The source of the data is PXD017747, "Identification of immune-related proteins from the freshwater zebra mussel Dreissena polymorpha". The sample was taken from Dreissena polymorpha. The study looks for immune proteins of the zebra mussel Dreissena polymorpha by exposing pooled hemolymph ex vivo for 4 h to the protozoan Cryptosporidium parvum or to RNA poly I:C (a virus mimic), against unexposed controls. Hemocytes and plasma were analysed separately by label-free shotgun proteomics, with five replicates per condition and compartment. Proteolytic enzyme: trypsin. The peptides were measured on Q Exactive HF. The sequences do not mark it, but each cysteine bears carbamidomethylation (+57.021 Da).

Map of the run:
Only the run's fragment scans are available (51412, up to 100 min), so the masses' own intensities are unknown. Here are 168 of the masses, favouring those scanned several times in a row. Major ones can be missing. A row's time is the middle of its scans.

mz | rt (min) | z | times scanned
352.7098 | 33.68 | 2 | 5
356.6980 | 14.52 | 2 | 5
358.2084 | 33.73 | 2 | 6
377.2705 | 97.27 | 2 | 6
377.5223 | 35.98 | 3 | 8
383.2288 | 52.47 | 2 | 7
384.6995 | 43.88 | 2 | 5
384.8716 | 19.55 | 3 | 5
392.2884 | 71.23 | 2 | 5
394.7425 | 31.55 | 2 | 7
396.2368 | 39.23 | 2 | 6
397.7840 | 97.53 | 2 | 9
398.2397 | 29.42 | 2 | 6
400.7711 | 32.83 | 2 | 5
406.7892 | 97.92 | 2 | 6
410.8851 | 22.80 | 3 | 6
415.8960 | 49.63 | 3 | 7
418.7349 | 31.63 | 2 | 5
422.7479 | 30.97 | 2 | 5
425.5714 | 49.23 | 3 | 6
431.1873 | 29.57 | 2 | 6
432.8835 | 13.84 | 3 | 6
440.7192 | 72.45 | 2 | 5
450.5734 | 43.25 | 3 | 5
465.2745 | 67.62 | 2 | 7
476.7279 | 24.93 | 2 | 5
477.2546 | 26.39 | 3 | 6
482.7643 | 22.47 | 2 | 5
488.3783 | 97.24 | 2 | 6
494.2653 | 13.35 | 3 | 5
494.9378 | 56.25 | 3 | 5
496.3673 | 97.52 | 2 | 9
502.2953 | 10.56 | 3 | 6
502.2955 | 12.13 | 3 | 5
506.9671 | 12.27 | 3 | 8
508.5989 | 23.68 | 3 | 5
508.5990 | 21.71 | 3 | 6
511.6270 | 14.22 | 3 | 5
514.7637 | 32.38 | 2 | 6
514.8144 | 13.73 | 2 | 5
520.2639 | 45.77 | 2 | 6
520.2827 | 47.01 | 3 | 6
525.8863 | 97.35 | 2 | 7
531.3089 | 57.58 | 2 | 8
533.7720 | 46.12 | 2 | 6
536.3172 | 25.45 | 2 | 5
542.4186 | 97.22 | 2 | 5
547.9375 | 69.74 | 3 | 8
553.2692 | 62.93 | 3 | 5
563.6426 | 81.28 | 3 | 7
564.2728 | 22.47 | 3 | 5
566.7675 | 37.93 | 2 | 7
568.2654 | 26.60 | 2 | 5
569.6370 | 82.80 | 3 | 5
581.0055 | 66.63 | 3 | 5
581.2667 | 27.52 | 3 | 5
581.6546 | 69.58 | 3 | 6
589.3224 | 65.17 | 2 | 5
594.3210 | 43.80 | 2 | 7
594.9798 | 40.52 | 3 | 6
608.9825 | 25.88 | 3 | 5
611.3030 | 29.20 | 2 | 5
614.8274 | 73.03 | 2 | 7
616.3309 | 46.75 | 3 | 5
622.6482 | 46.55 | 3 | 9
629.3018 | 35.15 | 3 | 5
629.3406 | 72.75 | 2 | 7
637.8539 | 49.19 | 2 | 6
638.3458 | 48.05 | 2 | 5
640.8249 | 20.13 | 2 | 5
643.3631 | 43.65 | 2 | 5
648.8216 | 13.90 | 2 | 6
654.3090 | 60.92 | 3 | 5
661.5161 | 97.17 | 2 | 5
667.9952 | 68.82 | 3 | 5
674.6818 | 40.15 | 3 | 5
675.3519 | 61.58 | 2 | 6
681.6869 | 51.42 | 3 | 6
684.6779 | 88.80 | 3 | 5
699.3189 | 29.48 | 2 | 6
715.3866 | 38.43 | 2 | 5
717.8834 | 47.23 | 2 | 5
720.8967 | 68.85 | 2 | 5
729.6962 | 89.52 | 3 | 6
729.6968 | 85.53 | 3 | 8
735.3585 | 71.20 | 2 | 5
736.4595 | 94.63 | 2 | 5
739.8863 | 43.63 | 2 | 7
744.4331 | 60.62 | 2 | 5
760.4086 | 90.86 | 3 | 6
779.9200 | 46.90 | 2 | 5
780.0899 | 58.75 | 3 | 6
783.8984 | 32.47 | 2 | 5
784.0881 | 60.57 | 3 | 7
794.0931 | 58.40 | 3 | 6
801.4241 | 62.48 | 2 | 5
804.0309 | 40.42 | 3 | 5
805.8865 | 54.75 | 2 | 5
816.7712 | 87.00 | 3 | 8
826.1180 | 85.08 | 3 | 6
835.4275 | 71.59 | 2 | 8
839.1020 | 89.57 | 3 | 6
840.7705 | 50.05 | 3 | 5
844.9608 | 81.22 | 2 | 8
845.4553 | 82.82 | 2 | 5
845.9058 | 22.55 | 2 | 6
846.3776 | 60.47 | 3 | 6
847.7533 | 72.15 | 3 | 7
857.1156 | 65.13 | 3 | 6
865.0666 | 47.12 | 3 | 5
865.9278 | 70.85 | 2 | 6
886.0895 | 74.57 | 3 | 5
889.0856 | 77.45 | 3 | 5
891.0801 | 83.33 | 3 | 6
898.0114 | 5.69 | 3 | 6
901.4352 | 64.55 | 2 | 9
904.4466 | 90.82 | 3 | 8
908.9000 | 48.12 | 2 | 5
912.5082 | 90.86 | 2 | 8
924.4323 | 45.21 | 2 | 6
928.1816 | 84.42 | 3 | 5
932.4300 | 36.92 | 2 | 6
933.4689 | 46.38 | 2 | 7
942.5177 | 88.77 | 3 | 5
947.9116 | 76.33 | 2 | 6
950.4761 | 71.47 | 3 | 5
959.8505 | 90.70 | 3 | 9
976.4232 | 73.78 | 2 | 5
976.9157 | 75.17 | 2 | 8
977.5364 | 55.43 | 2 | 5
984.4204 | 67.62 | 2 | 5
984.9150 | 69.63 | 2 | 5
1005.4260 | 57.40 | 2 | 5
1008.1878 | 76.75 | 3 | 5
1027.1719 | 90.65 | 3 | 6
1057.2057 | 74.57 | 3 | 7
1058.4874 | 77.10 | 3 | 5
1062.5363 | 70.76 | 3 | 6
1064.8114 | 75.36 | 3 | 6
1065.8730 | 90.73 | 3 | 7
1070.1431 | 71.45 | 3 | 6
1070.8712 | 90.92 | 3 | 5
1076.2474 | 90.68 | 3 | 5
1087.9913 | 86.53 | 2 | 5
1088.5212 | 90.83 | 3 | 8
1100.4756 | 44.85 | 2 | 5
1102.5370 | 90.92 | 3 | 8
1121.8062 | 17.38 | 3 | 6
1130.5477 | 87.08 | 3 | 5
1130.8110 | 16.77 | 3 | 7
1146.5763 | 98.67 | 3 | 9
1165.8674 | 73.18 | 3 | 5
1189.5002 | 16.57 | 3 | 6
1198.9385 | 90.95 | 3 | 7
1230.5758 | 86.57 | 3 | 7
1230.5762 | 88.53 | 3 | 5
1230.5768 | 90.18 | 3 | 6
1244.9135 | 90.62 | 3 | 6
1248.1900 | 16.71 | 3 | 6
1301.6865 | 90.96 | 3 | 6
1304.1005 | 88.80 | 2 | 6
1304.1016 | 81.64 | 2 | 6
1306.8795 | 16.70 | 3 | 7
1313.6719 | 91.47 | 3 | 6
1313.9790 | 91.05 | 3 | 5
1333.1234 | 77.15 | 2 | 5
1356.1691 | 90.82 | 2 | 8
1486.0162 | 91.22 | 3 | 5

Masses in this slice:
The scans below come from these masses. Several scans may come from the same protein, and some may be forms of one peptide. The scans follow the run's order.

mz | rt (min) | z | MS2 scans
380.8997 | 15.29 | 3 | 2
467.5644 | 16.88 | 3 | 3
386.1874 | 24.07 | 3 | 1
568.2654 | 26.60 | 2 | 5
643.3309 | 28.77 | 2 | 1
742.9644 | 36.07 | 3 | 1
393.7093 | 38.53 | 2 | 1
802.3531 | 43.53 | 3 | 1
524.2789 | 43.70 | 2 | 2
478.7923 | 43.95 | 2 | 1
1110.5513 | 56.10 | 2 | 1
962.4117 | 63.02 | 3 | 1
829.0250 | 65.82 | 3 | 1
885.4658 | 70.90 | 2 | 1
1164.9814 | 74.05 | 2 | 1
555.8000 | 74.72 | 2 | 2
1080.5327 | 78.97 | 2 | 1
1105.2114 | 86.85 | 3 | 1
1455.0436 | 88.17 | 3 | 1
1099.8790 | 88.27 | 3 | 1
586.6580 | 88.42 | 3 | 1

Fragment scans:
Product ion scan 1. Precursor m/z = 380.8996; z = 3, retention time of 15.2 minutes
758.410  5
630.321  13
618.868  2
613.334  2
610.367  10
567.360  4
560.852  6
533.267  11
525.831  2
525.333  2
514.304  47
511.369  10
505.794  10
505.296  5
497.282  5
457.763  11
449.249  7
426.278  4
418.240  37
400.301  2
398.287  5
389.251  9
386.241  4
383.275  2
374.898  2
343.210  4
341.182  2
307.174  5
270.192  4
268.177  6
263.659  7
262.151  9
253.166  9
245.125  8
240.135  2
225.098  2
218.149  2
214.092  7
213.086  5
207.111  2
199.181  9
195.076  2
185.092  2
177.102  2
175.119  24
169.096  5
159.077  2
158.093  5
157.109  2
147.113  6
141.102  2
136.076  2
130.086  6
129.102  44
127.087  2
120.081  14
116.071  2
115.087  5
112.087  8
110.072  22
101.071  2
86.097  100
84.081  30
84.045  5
Annotated peaks:
84.08 K-NH3 immonium
86.10 L/I immonium
112.09 R-NH3 immonium
157.11 y1-H2O
158.09 y1-NH3
175.12 y1
185.09 int PD-CO
199.18 a2
213.09 int PD
245.13 y2-NH3
262.15 y2
270.19 int LR
341.18 int KPD
343.21 y3-H2O
374.90 parent-H2O+++
383.28 b3
398.29 int LRK
418.24 y4
449.25 y8-NH3++
457.76 y8++
497.28 int RKPD
505.30 y9-H2O++
505.79 y9-NH3++
511.37 b4
514.30 y9++
533.27 y5
630.32 y6
758.41 y7
Rank 1: ILRKPDGVSR
Confidence: 0.99
From: RRM domain-containing protein (DPMN_063662, A0A9D4CAY4)

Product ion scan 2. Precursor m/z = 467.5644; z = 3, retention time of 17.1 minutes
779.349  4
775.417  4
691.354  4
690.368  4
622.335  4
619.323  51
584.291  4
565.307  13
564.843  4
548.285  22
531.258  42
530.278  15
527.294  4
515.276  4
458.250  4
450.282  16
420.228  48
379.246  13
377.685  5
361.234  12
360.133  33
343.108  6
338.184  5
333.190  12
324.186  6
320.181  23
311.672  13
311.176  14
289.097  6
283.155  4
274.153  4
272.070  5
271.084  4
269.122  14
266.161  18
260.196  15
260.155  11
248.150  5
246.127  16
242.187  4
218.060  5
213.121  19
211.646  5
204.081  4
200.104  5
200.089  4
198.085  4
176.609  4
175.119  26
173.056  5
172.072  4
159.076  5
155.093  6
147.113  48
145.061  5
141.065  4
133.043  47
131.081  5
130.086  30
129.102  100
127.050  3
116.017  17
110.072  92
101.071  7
Annotated peaks:
101.07 Q immonium
110.07 H immonium
129.10 y1-H2O
130.09 y1-NH3
133.04 C(cam) immonium
145.06 int DG-CO
147.11 y1
173.06 int DG
200.10 int AQ
218.06 int GC
242.19 y2-H2O
248.15 b2-H2O
260.20 y2
266.16 b2
274.15 b5-H2O++
283.16 b5++
289.10 int QC
311.67 b6++
360.13 int CAQ
361.23 b3-H2O
379.25 b3
420.23 y3
450.28 b4
530.28 y4-H2O
531.26 y4-NH3
548.29 y4
565.31 b5
619.32 y5
622.34 b6
779.35 y6
Rank 1: HKLADGCAQCLK
Confidence: 0.99
From: Protein sleepless (DPMN_165756, A0A9D4EVI0)

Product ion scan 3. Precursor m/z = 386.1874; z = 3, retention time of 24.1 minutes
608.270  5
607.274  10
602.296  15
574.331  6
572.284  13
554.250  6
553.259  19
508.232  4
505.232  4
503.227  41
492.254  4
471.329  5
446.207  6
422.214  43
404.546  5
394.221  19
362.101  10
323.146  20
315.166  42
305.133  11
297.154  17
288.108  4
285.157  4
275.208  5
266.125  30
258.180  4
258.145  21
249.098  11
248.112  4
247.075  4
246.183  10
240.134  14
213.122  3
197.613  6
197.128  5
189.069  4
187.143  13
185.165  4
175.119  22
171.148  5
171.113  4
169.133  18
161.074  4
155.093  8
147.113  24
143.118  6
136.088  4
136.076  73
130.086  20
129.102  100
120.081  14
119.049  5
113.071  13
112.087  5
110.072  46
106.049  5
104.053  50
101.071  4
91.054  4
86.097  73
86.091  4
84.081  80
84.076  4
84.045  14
Annotated peaks: none made
Rank 1: not identified

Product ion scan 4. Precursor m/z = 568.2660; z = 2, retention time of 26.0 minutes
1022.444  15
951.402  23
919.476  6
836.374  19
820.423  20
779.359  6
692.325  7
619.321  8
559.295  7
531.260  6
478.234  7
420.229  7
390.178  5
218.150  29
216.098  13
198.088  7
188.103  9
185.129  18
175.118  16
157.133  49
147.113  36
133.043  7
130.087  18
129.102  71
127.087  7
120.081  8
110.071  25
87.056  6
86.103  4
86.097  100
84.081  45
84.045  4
Against scan 2, the neutral mass is about 265.15 Da lighter. Recurring here: that scan's y1, y3, y5 and y6. Shifted by that mass: scan 2's b4 to 185.13 (b2 here).
Annotated peaks:
84.05 Q-NH3 immonium
84.08 K-NH3 immonium
86.10 L/I immonium
129.10 y1-H2O
130.09 y1-NH3
133.04 C(cam) immonium
147.11 y1
157.13 a2
185.13 b2
390.18 y6++
420.23 y3
531.26 y4-NH3
619.32 y5
779.36 y6
836.37 y7
951.40 y8
1022.44 y9
Rank 1: LADGCAQCLK
Confidence: 0.99
From: Protein sleepless (DPMN_165756, A0A9D4EVI0)

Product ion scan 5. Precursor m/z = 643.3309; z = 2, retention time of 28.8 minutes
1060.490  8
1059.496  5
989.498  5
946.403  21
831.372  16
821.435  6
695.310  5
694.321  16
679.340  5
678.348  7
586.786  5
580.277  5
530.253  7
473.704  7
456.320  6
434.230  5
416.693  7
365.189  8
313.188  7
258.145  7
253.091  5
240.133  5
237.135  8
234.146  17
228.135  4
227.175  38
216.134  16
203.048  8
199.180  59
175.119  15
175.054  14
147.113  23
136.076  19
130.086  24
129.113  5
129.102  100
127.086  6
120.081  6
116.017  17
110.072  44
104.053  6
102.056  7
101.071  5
Annotated peaks:
104.05 M immonium
110.07 H immonium
129.10 y1-H2O
130.09 y1-NH3
147.11 y1
199.18 a2
216.13 y2-H2O
227.18 b2
234.15 y2
253.09 int DH
365.19 y3
473.70 y8++
530.25 y9++
580.28 y5
586.79 y10++
694.32 y6
831.37 y7
946.40 y8
1059.50 y9
Rank 1: ILIDHNTNMSK
Confidence: 0.99
From: RRM domain-containing protein (DPMN_147545, A0A9D4IZE8)

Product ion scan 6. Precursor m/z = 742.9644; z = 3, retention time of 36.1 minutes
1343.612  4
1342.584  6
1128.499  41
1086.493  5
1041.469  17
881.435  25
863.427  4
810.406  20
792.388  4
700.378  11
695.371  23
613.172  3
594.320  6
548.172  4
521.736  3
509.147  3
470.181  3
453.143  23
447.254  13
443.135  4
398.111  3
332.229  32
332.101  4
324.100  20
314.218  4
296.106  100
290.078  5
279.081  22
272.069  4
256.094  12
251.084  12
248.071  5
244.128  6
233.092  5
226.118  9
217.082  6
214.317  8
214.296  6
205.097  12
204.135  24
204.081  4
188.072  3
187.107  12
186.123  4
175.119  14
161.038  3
Annotated peaks:
186.12 y2-H2O
187.11 y2-NH3
204.14 y2
217.08 int TD
244.13 int DK
248.07 int SC
272.07 int EC-H2O
290.08 int EC
296.11 a2
314.22 y3-H2O
324.10 b2
332.10 int CNG
332.23 y3
447.25 y4
453.14 b3
594.32 y5
613.17 b4
695.37 y6
792.39 y7-H2O
810.41 y7
863.43 y8-H2O
881.44 y8
1041.47 y9
1128.50 y10
1342.58 y12
Rank 1: CYECNGTDVSCADTFDKGK
Confidence: 0.99
From: Protein sleepless (DPMN_165756, A0A9D4EVI0)

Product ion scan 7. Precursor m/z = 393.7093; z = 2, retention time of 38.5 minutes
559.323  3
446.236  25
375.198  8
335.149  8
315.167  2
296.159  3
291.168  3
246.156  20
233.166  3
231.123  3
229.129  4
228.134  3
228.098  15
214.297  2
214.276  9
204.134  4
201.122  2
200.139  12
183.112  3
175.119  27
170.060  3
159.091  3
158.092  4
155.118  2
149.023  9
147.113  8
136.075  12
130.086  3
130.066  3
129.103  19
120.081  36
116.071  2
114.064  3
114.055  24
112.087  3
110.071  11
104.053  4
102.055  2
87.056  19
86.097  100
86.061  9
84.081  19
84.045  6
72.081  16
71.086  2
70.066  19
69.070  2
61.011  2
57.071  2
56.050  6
Annotated peaks:
84.05 E-H2O immonium
86.06 a1
86.10 L/I immonium
87.06 N immonium
102.06 E immonium
112.09 R-NH3 immonium
114.06 b1
158.09 y1-NH3
175.12 y1
200.14 int NI-CO
228.10 b2
228.13 int NI
229.13 y2-NH3
246.16 y2
375.20 y3
446.24 y4
559.32 y5
Rank 1: (ac)-ANIAEAR
Confidence: 0.99
From: E2 ubiquitin-conjugating enzyme (DPMN_115969, A0A9D4QT42)

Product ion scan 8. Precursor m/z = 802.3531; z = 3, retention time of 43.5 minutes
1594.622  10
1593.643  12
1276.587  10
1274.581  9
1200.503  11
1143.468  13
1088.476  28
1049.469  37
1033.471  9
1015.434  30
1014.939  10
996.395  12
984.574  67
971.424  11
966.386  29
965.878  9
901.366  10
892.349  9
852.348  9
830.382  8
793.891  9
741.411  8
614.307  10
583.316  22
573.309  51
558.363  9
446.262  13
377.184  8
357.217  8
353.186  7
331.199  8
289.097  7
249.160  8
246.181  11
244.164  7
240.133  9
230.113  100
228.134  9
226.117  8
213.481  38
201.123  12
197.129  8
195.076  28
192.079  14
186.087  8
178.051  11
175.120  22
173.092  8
Annotated peaks:
230.11 b2
246.18 y2
357.22 y3-H2O
377.18 b3
446.26 y4
583.32 y5
971.42 y17++
1014.94 y18++
1033.47 y9
1088.48 y19++
Rank 1: TQFSSYRDTNGDGFMDHAEVK
Confidence: 0.90
From: Reticulocalbin-3 (DPMN_033886, A0A9D4M4L9)

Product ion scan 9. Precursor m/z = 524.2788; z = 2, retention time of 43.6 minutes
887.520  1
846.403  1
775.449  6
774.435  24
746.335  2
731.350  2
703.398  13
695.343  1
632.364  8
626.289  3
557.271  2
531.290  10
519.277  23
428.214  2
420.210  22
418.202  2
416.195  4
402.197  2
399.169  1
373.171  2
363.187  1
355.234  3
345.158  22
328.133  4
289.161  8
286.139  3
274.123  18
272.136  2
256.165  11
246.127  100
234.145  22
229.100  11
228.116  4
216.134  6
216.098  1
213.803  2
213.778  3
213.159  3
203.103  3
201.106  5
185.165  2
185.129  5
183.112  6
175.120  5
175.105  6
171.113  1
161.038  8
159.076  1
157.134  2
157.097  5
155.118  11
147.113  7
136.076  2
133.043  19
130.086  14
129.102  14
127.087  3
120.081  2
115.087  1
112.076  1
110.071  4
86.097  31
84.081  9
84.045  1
Annotated peaks:
84.05 E-H2O immonium
84.08 K-NH3 immonium
86.10 L/I immonium
129.10 y1-H2O
130.09 y1-NH3
133.04 a1
147.11 y1
157.10 int VG
157.13 int LA-CO
185.13 int LA
185.17 int IV-CO
213.16 int IV
216.13 y2-H2O
234.15 y2
246.13 a2
256.17 int LAA
274.12 b2
286.14 int VGE
345.16 b3
355.23 int AAIV
363.19 y3
373.17 int VGES
402.20 y4-H2O
416.20 b4
420.21 y4
519.28 y5
632.36 y6
703.40 y7
774.44 y8
887.52 y9
Rank 1: CLAAIVGESK
Confidence: 0.99
From: Protein sleepless (DPMN_165756, A0A9D4EVI0)

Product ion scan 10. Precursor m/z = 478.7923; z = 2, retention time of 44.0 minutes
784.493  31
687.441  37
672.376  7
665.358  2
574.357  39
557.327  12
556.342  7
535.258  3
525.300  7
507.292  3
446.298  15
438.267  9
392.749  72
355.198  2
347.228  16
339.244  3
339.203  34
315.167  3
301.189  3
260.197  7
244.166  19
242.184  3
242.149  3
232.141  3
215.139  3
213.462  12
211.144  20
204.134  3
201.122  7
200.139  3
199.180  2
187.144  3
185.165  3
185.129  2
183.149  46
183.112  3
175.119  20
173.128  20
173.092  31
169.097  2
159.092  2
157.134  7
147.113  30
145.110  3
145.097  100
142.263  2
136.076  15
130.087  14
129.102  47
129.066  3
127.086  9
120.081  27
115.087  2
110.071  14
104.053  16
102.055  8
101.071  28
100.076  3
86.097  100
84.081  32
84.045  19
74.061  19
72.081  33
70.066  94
Annotated peaks:
70.07 P immonium
72.08 V immonium
74.06 a1
84.05 Q-NH3 immonium
84.08 K-NH3 immonium
86.10 L/I immonium
101.07 Q immonium
129.10 y1-H2O
130.09 y1-NH3
145.10 a2
147.11 y1
169.10 int AP
173.09 b2
173.13 int SI-CO
183.11 int SI-H2O
183.15 int PL-CO
201.12 int SI
211.14 int PL
215.14 y4-NH3++
242.15 a3
242.18 y2-H2O
260.20 y2
315.17 int QVS
339.20 int PLQ
347.23 y3
392.75 y7++
446.30 y4
525.30 int PLQVS
556.34 y5-H2O
557.33 y5-NH3
574.36 y5
687.44 y6
784.49 y7
Rank 1: TAPLQVSIK
Confidence: 0.99
From: RRM domain-containing protein (DPMN_147545, A0A9D4IZE8)

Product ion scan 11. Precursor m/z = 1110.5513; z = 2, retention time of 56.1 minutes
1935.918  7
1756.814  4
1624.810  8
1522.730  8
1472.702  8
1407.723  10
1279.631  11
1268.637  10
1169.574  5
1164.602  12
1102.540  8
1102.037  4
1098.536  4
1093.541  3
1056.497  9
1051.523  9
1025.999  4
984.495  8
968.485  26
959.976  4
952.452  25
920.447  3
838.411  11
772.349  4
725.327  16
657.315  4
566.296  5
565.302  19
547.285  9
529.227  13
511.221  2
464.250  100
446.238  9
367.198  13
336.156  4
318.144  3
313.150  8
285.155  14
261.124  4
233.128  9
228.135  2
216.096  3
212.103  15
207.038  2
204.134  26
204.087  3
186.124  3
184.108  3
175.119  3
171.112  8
Annotated peaks:
171.11 b2
184.11 int NP-CO
186.12 y2-H2O
204.13 y2
212.10 int NP
216.10 int NT
228.14 int LN
233.13 int PY-CO
261.12 int PY
285.16 b3
313.15 int PNT
318.14 int PYG
367.20 y3
446.24 y4-H2O
464.25 y4
529.23 int PNTTD
547.29 y5-H2O
565.30 y5
657.32 int PNTTDK
725.33 y6
838.41 y7
952.45 y8
968.49 y17++
1051.52 y9
1056.50 b10
1102.04 parent-NH3++
1102.54 parent-NH3++ M+1
1164.60 y10
1169.57 b11
1268.64 b12
1279.63 y11
1407.72 y12
1935.92 y17
Rank 1: GLNPNTTDKDLVNLCTPYGK
Confidence: 0.99
From: RRM domain-containing protein (DPMN_063662, A0A9D4CAY4)

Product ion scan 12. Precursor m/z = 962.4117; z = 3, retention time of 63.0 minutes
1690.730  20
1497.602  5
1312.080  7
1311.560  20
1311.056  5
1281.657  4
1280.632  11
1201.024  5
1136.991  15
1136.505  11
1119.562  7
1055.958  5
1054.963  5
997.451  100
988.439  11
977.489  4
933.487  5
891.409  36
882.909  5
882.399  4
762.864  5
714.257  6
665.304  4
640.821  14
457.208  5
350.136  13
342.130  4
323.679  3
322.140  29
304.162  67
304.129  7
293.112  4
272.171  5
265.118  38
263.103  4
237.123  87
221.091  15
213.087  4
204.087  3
Annotated peaks:
213.09 int DP
221.09 int YG
237.12 a2
263.10 int DF
265.12 b2
293.11 int YE
304.13 b3-H2O
304.16 y2
322.14 b3
342.13 int PDE
350.14 int GYE
640.82 y10++
714.26 int PDEEQD
882.40 y14-H2O++
882.91 y14-NH3++
891.41 y14++
933.49 y7
988.44 y16-H2O++
997.45 y16++
1054.96 y17++
1136.51 y18++
1201.02 y19++
1280.63 y10
1311.06 y21++
Rank 1: TYGYEYDPDEEQDFAEMVKRDER
Confidence: 0.90
From: Reticulocalbin-3 (DPMN_033886, A0A9D4M4L9)

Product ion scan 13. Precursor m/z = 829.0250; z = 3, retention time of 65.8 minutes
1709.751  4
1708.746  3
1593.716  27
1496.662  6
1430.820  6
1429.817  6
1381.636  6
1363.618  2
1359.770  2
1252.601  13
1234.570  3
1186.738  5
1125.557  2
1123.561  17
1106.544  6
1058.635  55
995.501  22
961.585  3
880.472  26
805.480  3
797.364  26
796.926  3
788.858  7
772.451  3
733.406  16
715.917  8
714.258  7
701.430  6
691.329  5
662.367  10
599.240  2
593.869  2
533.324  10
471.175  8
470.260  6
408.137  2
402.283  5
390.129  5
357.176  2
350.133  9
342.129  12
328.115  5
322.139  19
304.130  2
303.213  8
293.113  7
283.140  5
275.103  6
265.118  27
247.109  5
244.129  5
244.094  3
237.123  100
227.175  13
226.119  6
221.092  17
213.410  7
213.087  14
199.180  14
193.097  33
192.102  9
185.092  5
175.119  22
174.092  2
Relative to scan 12, this peptide measures about 400.16 Da lighter. The peaks in common include scan 12's b2 and b3. Moved by the same mass, divided by the ion's charge: that scan's y7 to 533.32 (y4 here), y10 to 880.47 (y7 here), y14++ to 691.33 (y11++ here), y16++ to 797.36 (y13++ here).
Annotated peaks:
175.12 y1
185.09 int DP-CO
193.10 int YG-CO
213.09 int DP
221.09 int YG
237.12 a2
244.09 int QD
247.11 b2-H2O
265.12 b2
275.10 int YE-H2O
293.11 int YE
303.21 y2
304.13 b3-H2O
322.14 b3
328.12 int DPD
342.13 int PDE
350.13 int GYE
390.13 int EYD-H2O
402.28 y3
408.14 int EYD
471.18 int PDEE
533.32 y4
662.37 y5
691.33 y11++
714.26 int PDEEQD
733.41 y6
788.86 y13-NH3++
797.36 y13++
880.47 y7
995.50 y8
1106.54 y9-NH3
1123.56 y9
1252.60 y10
1363.62 y11-H2O
1381.64 y11
1496.66 y12
1593.72 y13
1708.75 y14
1709.75 y14 M+1
Rank 1: TYGYEYDPDEEQDFAEMVKR
Confidence: 0.99
From: Reticulocalbin-3 (DPMN_033886, A0A9D4M4L9)
Likely co-fragmented peptide: ILAGDKPFITAQILR (2+, m/z 828.50): b2 227.18, b5 470.26, y6 701.43, y8 961.59, y9 1058.64, y10 1186.74, y13 1429.82

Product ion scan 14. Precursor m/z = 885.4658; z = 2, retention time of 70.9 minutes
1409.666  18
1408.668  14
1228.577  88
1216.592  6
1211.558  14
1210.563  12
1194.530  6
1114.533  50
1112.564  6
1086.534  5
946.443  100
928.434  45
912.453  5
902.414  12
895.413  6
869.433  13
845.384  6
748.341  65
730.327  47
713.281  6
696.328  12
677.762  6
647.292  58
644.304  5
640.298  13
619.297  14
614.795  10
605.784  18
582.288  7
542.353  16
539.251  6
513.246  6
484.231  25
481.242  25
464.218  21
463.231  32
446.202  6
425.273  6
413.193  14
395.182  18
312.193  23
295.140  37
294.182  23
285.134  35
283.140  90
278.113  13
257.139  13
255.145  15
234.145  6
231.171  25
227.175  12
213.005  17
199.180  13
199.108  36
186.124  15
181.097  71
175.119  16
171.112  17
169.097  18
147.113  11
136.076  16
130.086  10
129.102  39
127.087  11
Annotated peaks:
136.08 Y immonium
169.10 int PA
171.11 int TP-CO
181.10 int TP-H2O
199.11 int TP
199.18 int IL-CO
227.18 int IL
231.17 y2
257.14 a2
283.14 int PAN
285.13 b2
294.18 int PTI-H2O
312.19 int PTI
395.18 b3-H2O
413.19 b3
425.27 int PTIL
481.24 int PTPAN
484.23 b4
513.25 b9-H2O++
542.35 y5
605.78 b11-H2O++
614.80 b11++
619.30 a5
647.29 b5
730.33 b6-H2O
748.34 b6
928.43 b8-H2O
946.44 b8
1086.53 a10
1114.53 b10
1210.56 b11-H2O
1211.56 b11-NH3
1228.58 b11
1408.67 b13-H2O
1409.67 b13-H2O M+1
Rank 1: HFQAYTPTPANPTILV
Confidence: 0.99
From: RRM domain-containing protein (DPMN_063662, A0A9D4CAY4)

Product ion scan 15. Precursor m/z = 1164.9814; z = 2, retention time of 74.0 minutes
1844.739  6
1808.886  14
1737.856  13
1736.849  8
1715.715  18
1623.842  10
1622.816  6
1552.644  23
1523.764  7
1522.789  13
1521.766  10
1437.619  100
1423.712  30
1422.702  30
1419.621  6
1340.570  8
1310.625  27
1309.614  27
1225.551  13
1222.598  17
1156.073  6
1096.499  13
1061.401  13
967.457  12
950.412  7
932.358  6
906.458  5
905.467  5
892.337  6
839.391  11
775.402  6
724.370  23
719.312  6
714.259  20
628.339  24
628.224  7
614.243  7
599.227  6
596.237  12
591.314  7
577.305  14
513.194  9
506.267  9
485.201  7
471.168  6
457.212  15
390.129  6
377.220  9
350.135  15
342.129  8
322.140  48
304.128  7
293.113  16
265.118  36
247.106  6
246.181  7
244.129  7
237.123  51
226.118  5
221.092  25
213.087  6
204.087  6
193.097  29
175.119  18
Relative to scan 13, this peptide measures about 156.10 Da lighter. Recurring here: that scan's b2 and b3. Shifted by that mass: scan 13's y3 to 246.18 (y2 here), y4 to 377.22 (y3 here), y5 to 506.27 (y4 here), y6 to 577.31 (y5 here), y7 to 724.37 (y6 here).
Annotated peaks:
193.10 int YG-CO
213.09 int DP
221.09 int YG
237.12 a2
246.18 y2
247.11 b2-H2O
265.12 b2
293.11 int YE
304.13 b3-H2O
322.14 b3
342.13 int PDE
350.14 int GYE
377.22 y3
457.21 a4
485.20 b4
506.27 y4
513.19 int YGYE
577.31 y5
596.24 b5-H2O
599.23 int PDEEQ
614.24 b5
714.26 int PDEEQD
719.31 y12++
724.37 y6
839.39 y7
892.34 b7
950.41 y8-NH3
967.46 y8
1096.50 y9
1225.55 y10
1340.57 y11
1419.62 y12-H2O
1437.62 y12
1552.64 y13
1715.72 y14
1844.74 y15
Rank 1: TYGYEYDPDEEQDFAEMVK
Confidence: 0.99
From: Reticulocalbin-3 (DPMN_033886, A0A9D4M4L9)
Likely co-fragmented peptide: KDLYANTVLSGGTTMFPGIADR (2+, m/z 1164.09): y1 175.12, b2 244.13, b5 591.31, y6 628.34, b8 905.47, y13 1309.61, y14 1422.70, y15 1521.77, y16 1622.82

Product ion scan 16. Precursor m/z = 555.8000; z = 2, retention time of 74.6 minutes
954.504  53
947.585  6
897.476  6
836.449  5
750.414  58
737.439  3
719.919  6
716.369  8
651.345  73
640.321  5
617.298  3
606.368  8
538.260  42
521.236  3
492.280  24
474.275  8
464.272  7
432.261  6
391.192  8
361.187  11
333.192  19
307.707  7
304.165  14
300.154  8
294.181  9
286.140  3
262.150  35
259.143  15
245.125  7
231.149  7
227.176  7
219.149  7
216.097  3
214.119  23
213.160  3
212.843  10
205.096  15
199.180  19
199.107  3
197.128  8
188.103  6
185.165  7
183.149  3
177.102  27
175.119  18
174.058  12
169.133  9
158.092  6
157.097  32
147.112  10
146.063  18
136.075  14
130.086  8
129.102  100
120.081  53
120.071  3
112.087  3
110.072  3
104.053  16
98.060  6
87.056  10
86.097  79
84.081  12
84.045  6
Annotated peaks:
84.05 E-H2O immonium
86.10 L/I immonium
112.09 R-NH3 immonium
120.08 F immonium
129.10 a2
157.10 b2
158.09 y1-NH3
175.12 y1
177.10 int GF-CO
185.17 int VL-CO
205.10 int GF
213.16 int VL
214.12 b3
245.13 y2-NH3
262.15 y2
304.17 int VGF
333.19 a4
361.19 b4
391.19 y3
521.24 y4-NH3
538.26 y4
651.35 y5
750.41 y6
897.48 y7
954.50 y8
Rank 1: GVGFVLFESR
Confidence: 0.99
From: RRM domain-containing protein (DPMN_147545, A0A9D4IZE8)

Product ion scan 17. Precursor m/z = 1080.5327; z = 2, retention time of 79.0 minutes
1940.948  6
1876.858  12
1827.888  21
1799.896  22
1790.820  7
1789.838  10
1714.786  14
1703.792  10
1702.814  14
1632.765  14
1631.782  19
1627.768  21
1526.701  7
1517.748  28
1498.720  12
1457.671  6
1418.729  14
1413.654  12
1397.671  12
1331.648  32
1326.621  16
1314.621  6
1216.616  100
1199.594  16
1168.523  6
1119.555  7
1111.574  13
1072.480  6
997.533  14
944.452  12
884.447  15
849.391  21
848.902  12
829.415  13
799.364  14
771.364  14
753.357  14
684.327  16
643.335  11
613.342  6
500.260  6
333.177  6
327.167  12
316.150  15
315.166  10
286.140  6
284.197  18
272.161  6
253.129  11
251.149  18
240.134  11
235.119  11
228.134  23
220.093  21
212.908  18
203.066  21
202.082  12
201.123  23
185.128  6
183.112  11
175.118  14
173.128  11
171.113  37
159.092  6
Annotated peaks:
159.09 W immonium
171.11 b2
173.13 int LS-CO
183.11 int LS-H2O
185.13 int AL
201.12 int LS
202.08 y2-H2O
203.07 y2-NH3
220.09 y2
228.13 int LN
272.16 int ALS
284.20 b3
315.17 y3-H2O
316.15 y3-NH3
333.18 y3
643.34 b7
684.33 int PERATE
829.42 b8
848.90 b16-H2O++
849.39 b16-NH3++
944.45 b9
1119.56 y10
1199.59 y11-NH3
1216.62 y11
1314.62 y12-NH3
1326.62 b12
1331.65 y12
1397.67 b13
1498.72 b14
1517.75 y13
1627.77 b15
1631.78 y14
1702.81 y15
1714.79 b16
1789.84 y16
1799.90 a17
1827.89 b17
1876.86 y17
1940.95 b18
Rank 1: VALSSANWDPERATESLLNS
Confidence: 0.99
From: E2 ubiquitin-conjugating enzyme (DPMN_115969, A0A9D4QT42)

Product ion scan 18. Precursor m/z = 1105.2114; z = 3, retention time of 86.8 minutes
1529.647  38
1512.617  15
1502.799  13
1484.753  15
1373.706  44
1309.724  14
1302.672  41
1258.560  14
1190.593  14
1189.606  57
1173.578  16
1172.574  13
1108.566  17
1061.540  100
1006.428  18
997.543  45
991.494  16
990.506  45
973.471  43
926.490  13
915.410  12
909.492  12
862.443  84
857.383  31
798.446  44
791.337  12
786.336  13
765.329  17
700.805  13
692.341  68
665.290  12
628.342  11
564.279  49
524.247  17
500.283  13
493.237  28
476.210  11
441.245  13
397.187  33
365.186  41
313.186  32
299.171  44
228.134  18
Annotated peaks:
228.13 int VQ
299.17 int AVQ
313.19 int QAL
365.19 y3
441.25 int QALQ
476.21 y4-NH3
493.24 y4
500.28 y5-CH4SO
524.25 b5
564.28 y5
628.34 y6-CH4SO
692.34 y6
786.34 b7
798.45 y8-CH4SO
862.44 y8
973.47 y9-NH3
990.51 y9
997.54 y10-CH4SO
1061.54 y10
1172.57 y11-NH3
1173.58 y11-NH3 M+1
1189.61 y11
1258.56 b11
1302.67 y12
1309.72 y13-CH4SO
1373.71 y13
1484.75 y14-NH3
1512.62 b14-NH3
1529.65 b14
Rank 1: GYGFVDFETNQAAELAVQALQAQGIQAQM(ox)AK
Confidence: 0.90
From: RRM domain-containing protein (DPMN_063662, A0A9D4CAY4)

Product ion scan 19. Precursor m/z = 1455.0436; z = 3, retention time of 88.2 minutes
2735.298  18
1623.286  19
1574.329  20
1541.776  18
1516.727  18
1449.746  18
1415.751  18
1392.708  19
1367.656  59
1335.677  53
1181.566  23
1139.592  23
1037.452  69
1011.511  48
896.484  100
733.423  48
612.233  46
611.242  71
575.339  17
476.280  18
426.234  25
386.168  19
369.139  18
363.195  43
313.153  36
Annotated peaks:
363.20 y3
369.14 b3-NH3
386.17 b3
476.28 y4
575.34 y5
611.24 b5-H2O
612.23 b5-NH3
733.42 y7
896.48 y8
1011.51 y9
1037.45 b9-H2O
1139.59 y10
1367.66 y23++
1516.73 y26++
Rank 1: QQEQDPTN(deam)LYIANLPLYFSEQNLENM(ox)LKDYGTVISTR
Confidence: 0.40
Lower-ranked matches: QQEQDPTNLYIANLPLYFSEQNLENM(ox)LKDYGTVISTR selected as M+1 [0.25]; QQEQDPTNLYIAN(deam)LPLYFSEQNLENM(ox)LKDYGTVISTR [0.05]; QQEQDPTNLYIANLPLYFSEQNLEN(deam)M(ox)LKDYGTVISTR [0.05]
The 1 Da shift has two readings: isotope or deamidation.
From: RRM domain-containing protein (DPMN_063662, A0A9D4CAY4), if the peptide is right

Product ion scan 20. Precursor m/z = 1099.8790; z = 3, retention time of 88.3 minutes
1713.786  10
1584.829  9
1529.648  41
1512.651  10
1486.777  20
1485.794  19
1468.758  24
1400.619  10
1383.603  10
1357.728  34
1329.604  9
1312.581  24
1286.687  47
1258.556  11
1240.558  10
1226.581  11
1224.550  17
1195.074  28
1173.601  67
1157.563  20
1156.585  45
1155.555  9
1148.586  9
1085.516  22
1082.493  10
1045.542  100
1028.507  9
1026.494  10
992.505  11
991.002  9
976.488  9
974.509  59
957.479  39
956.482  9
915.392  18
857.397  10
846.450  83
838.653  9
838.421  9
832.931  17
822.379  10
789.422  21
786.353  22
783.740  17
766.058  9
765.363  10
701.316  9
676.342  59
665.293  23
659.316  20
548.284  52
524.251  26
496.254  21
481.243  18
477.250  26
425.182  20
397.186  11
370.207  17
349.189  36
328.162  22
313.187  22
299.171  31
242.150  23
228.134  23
Against scan 18, this peptide measures about 16.00 Da lighter. The peaks in common include scan 18's b5, b7, b11 and b14. Moved by the same mass: that scan's y3 to 349.19, y4 to 477.25, y5 to 548.28, y6 to 676.34, y8 to 846.45.
Annotated peaks:
228.13 int VQ
242.15 int LQ
299.17 int AVQ
313.19 int QAL
328.16 int QAQ
349.19 y3
370.21 int AVQA
397.19 a4
425.18 b4
477.25 y4
496.25 a5
524.25 b5
548.28 y5
659.32 y6-NH3
676.34 y6
786.35 b7
789.42 y7
846.45 y8
915.39 b8
957.48 y9-NH3
974.51 y9
1028.51 y10-NH3
1045.54 y10
1156.59 y11-NH3
1173.60 y11
1258.56 b11
1286.69 y12
1357.73 y13
1383.60 b13-NH3
1400.62 b13
1468.76 y14-NH3
1485.79 y14
1512.65 b14-NH3
1529.65 b14
1584.83 y15
1713.79 b16
Rank 1: GYGFVDFETNQAAELAVQALQAQGIQAQMAK
Confidence: 0.99
From: RRM domain-containing protein (DPMN_063662, A0A9D4CAY4)

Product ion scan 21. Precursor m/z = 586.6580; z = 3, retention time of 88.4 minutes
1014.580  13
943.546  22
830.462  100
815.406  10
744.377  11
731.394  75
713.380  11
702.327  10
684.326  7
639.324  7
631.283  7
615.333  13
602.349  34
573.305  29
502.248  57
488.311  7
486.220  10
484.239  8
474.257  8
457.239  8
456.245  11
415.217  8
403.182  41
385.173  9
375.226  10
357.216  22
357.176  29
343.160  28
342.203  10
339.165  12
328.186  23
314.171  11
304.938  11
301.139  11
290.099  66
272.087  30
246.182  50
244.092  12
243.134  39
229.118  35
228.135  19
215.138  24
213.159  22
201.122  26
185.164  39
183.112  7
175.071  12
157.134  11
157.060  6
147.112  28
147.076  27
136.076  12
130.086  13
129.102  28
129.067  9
Annotated peaks:
129.10 y1-H2O
130.09 y1-NH3
147.08 a2
147.11 y1
157.06 b2-H2O
175.07 b2
185.16 int LV-CO
201.12 int DL-CO
213.16 int LV
215.14 int IE-CO
228.14 int NL
229.12 int DL
243.13 int IE
244.09 int EN
246.18 y2
272.09 b3-H2O
290.10 b3
314.17 int IEA
328.19 int DLV
339.17 int ENL-H2O
342.20 int VIE
343.16 int VEN
357.18 int ENL
357.22 y3-H2O
375.23 y3
385.17 b4-H2O
403.18 b4
415.22 int SDLV
456.25 int IVEN
474.26 a5
484.24 b5-H2O
486.22 int ENLE
488.31 y4
502.25 b5
602.35 y5
615.33 b6
713.38 y6-H2O
731.39 y6
744.38 b7
815.41 b8
830.46 y7
943.55 y8
1014.58 y9
Rank 1: SSDLVIEAIVENLEVK
Confidence: 0.99
From: Hydroxyacyl-coenzyme A dehydrogenase, mitochondrial (DPMN_035721, A0A9D4RN86)

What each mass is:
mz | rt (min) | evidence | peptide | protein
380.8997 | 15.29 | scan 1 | ILRKPDGVSR | RRM domain-containing protein (A0A9D4CAY4)
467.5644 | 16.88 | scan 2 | HKLADGCAQCLK | Protein sleepless (A0A9D4EVI0)
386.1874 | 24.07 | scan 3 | no label | -
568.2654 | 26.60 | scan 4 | LADGCAQCLK | Protein sleepless (A0A9D4EVI0)
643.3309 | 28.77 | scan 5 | ILIDHNTNMSK | RRM domain-containing protein (A0A9D4IZE8)
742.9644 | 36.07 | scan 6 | CYECNGTDVSCADTFDKGK | Protein sleepless (A0A9D4EVI0)
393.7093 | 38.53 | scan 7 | (ac)-ANIAEAR | E2 ubiquitin-conjugating enzyme (A0A9D4QT42)
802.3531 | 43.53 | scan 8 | TQFSSYRDTNGDGFMDHAEVK | Reticulocalbin-3 (A0A9D4M4L9)
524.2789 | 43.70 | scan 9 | CLAAIVGESK | Protein sleepless (A0A9D4EVI0)
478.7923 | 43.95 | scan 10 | TAPLQVSIK | RRM domain-containing protein (A0A9D4IZE8)
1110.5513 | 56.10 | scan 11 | GLNPNTTDKDLVNLCTPYGK | RRM domain-containing protein (A0A9D4CAY4)
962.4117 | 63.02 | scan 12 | TYGYEYDPDEEQDFAEMVKRDER | Reticulocalbin-3 (A0A9D4M4L9)
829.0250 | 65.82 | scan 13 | TYGYEYDPDEEQDFAEMVKR | Reticulocalbin-3 (A0A9D4M4L9)
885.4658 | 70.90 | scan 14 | HFQAYTPTPANPTILV | RRM domain-containing protein (A0A9D4CAY4)
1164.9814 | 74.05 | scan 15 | TYGYEYDPDEEQDFAEMVK | Reticulocalbin-3 (A0A9D4M4L9)
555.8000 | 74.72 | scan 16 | GVGFVLFESR | RRM domain-containing protein (A0A9D4IZE8)
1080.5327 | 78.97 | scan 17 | VALSSANWDPERATESLLNS | E2 ubiquitin-conjugating enzyme (A0A9D4QT42)
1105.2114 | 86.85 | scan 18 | GYGFVDFETNQAAELAVQALQAQGIQAQM(ox)AK | RRM domain-containing protein (A0A9D4CAY4)
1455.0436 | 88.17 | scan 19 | QQEQDPTN(deam)LYIANLPLYFSEQNLENM(ox)LKDYGTVISTR (only a guess) | RRM domain-containing protein (A0A9D4CAY4), if the peptide is right
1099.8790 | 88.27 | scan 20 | GYGFVDFETNQAAELAVQALQAQGIQAQMAK | RRM domain-containing protein (A0A9D4CAY4)
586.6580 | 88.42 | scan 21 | SSDLVIEAIVENLEVK | Hydroxyacyl-coenzyme A dehydrogenase, mitochondrial (A0A9D4RN86)

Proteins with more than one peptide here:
- Scans 1, 11, 14, 18 and 20: 4 peptides of RRM domain-containing protein (DPMN_063662, A0A9D4CAY4). These scans cover residues 46-65, 82-112, 150-159 and 307-322 of its 322 residues. Scan 19 may belong here too.
- Scans 2, 4, 6 and 9: 4 peptides of Protein sleepless (DPMN_165756, A0A9D4EVI0). These scans cover residues 25-55 and 70-79 of its 124 residues.
- Scans 5, 10 and 16: 3 peptides of RRM domain-containing protein (DPMN_147545, A0A9D4IZE8). These scans cover residues 127-147 and 357-365 of its 369 residues.
- Scans 7 and 17: 2 peptides of E2 ubiquitin-conjugating enzyme (DPMN_115969, A0A9D4QT42). These scans cover residues 2-8 and 181-200 of its 200 residues.
- Scans 8, 12, 13 and 15: 4 peptides of Reticulocalbin-3 (DPMN_033886, A0A9D4M4L9). These scans cover residues 135-157 and 233-253 of its 313 residues.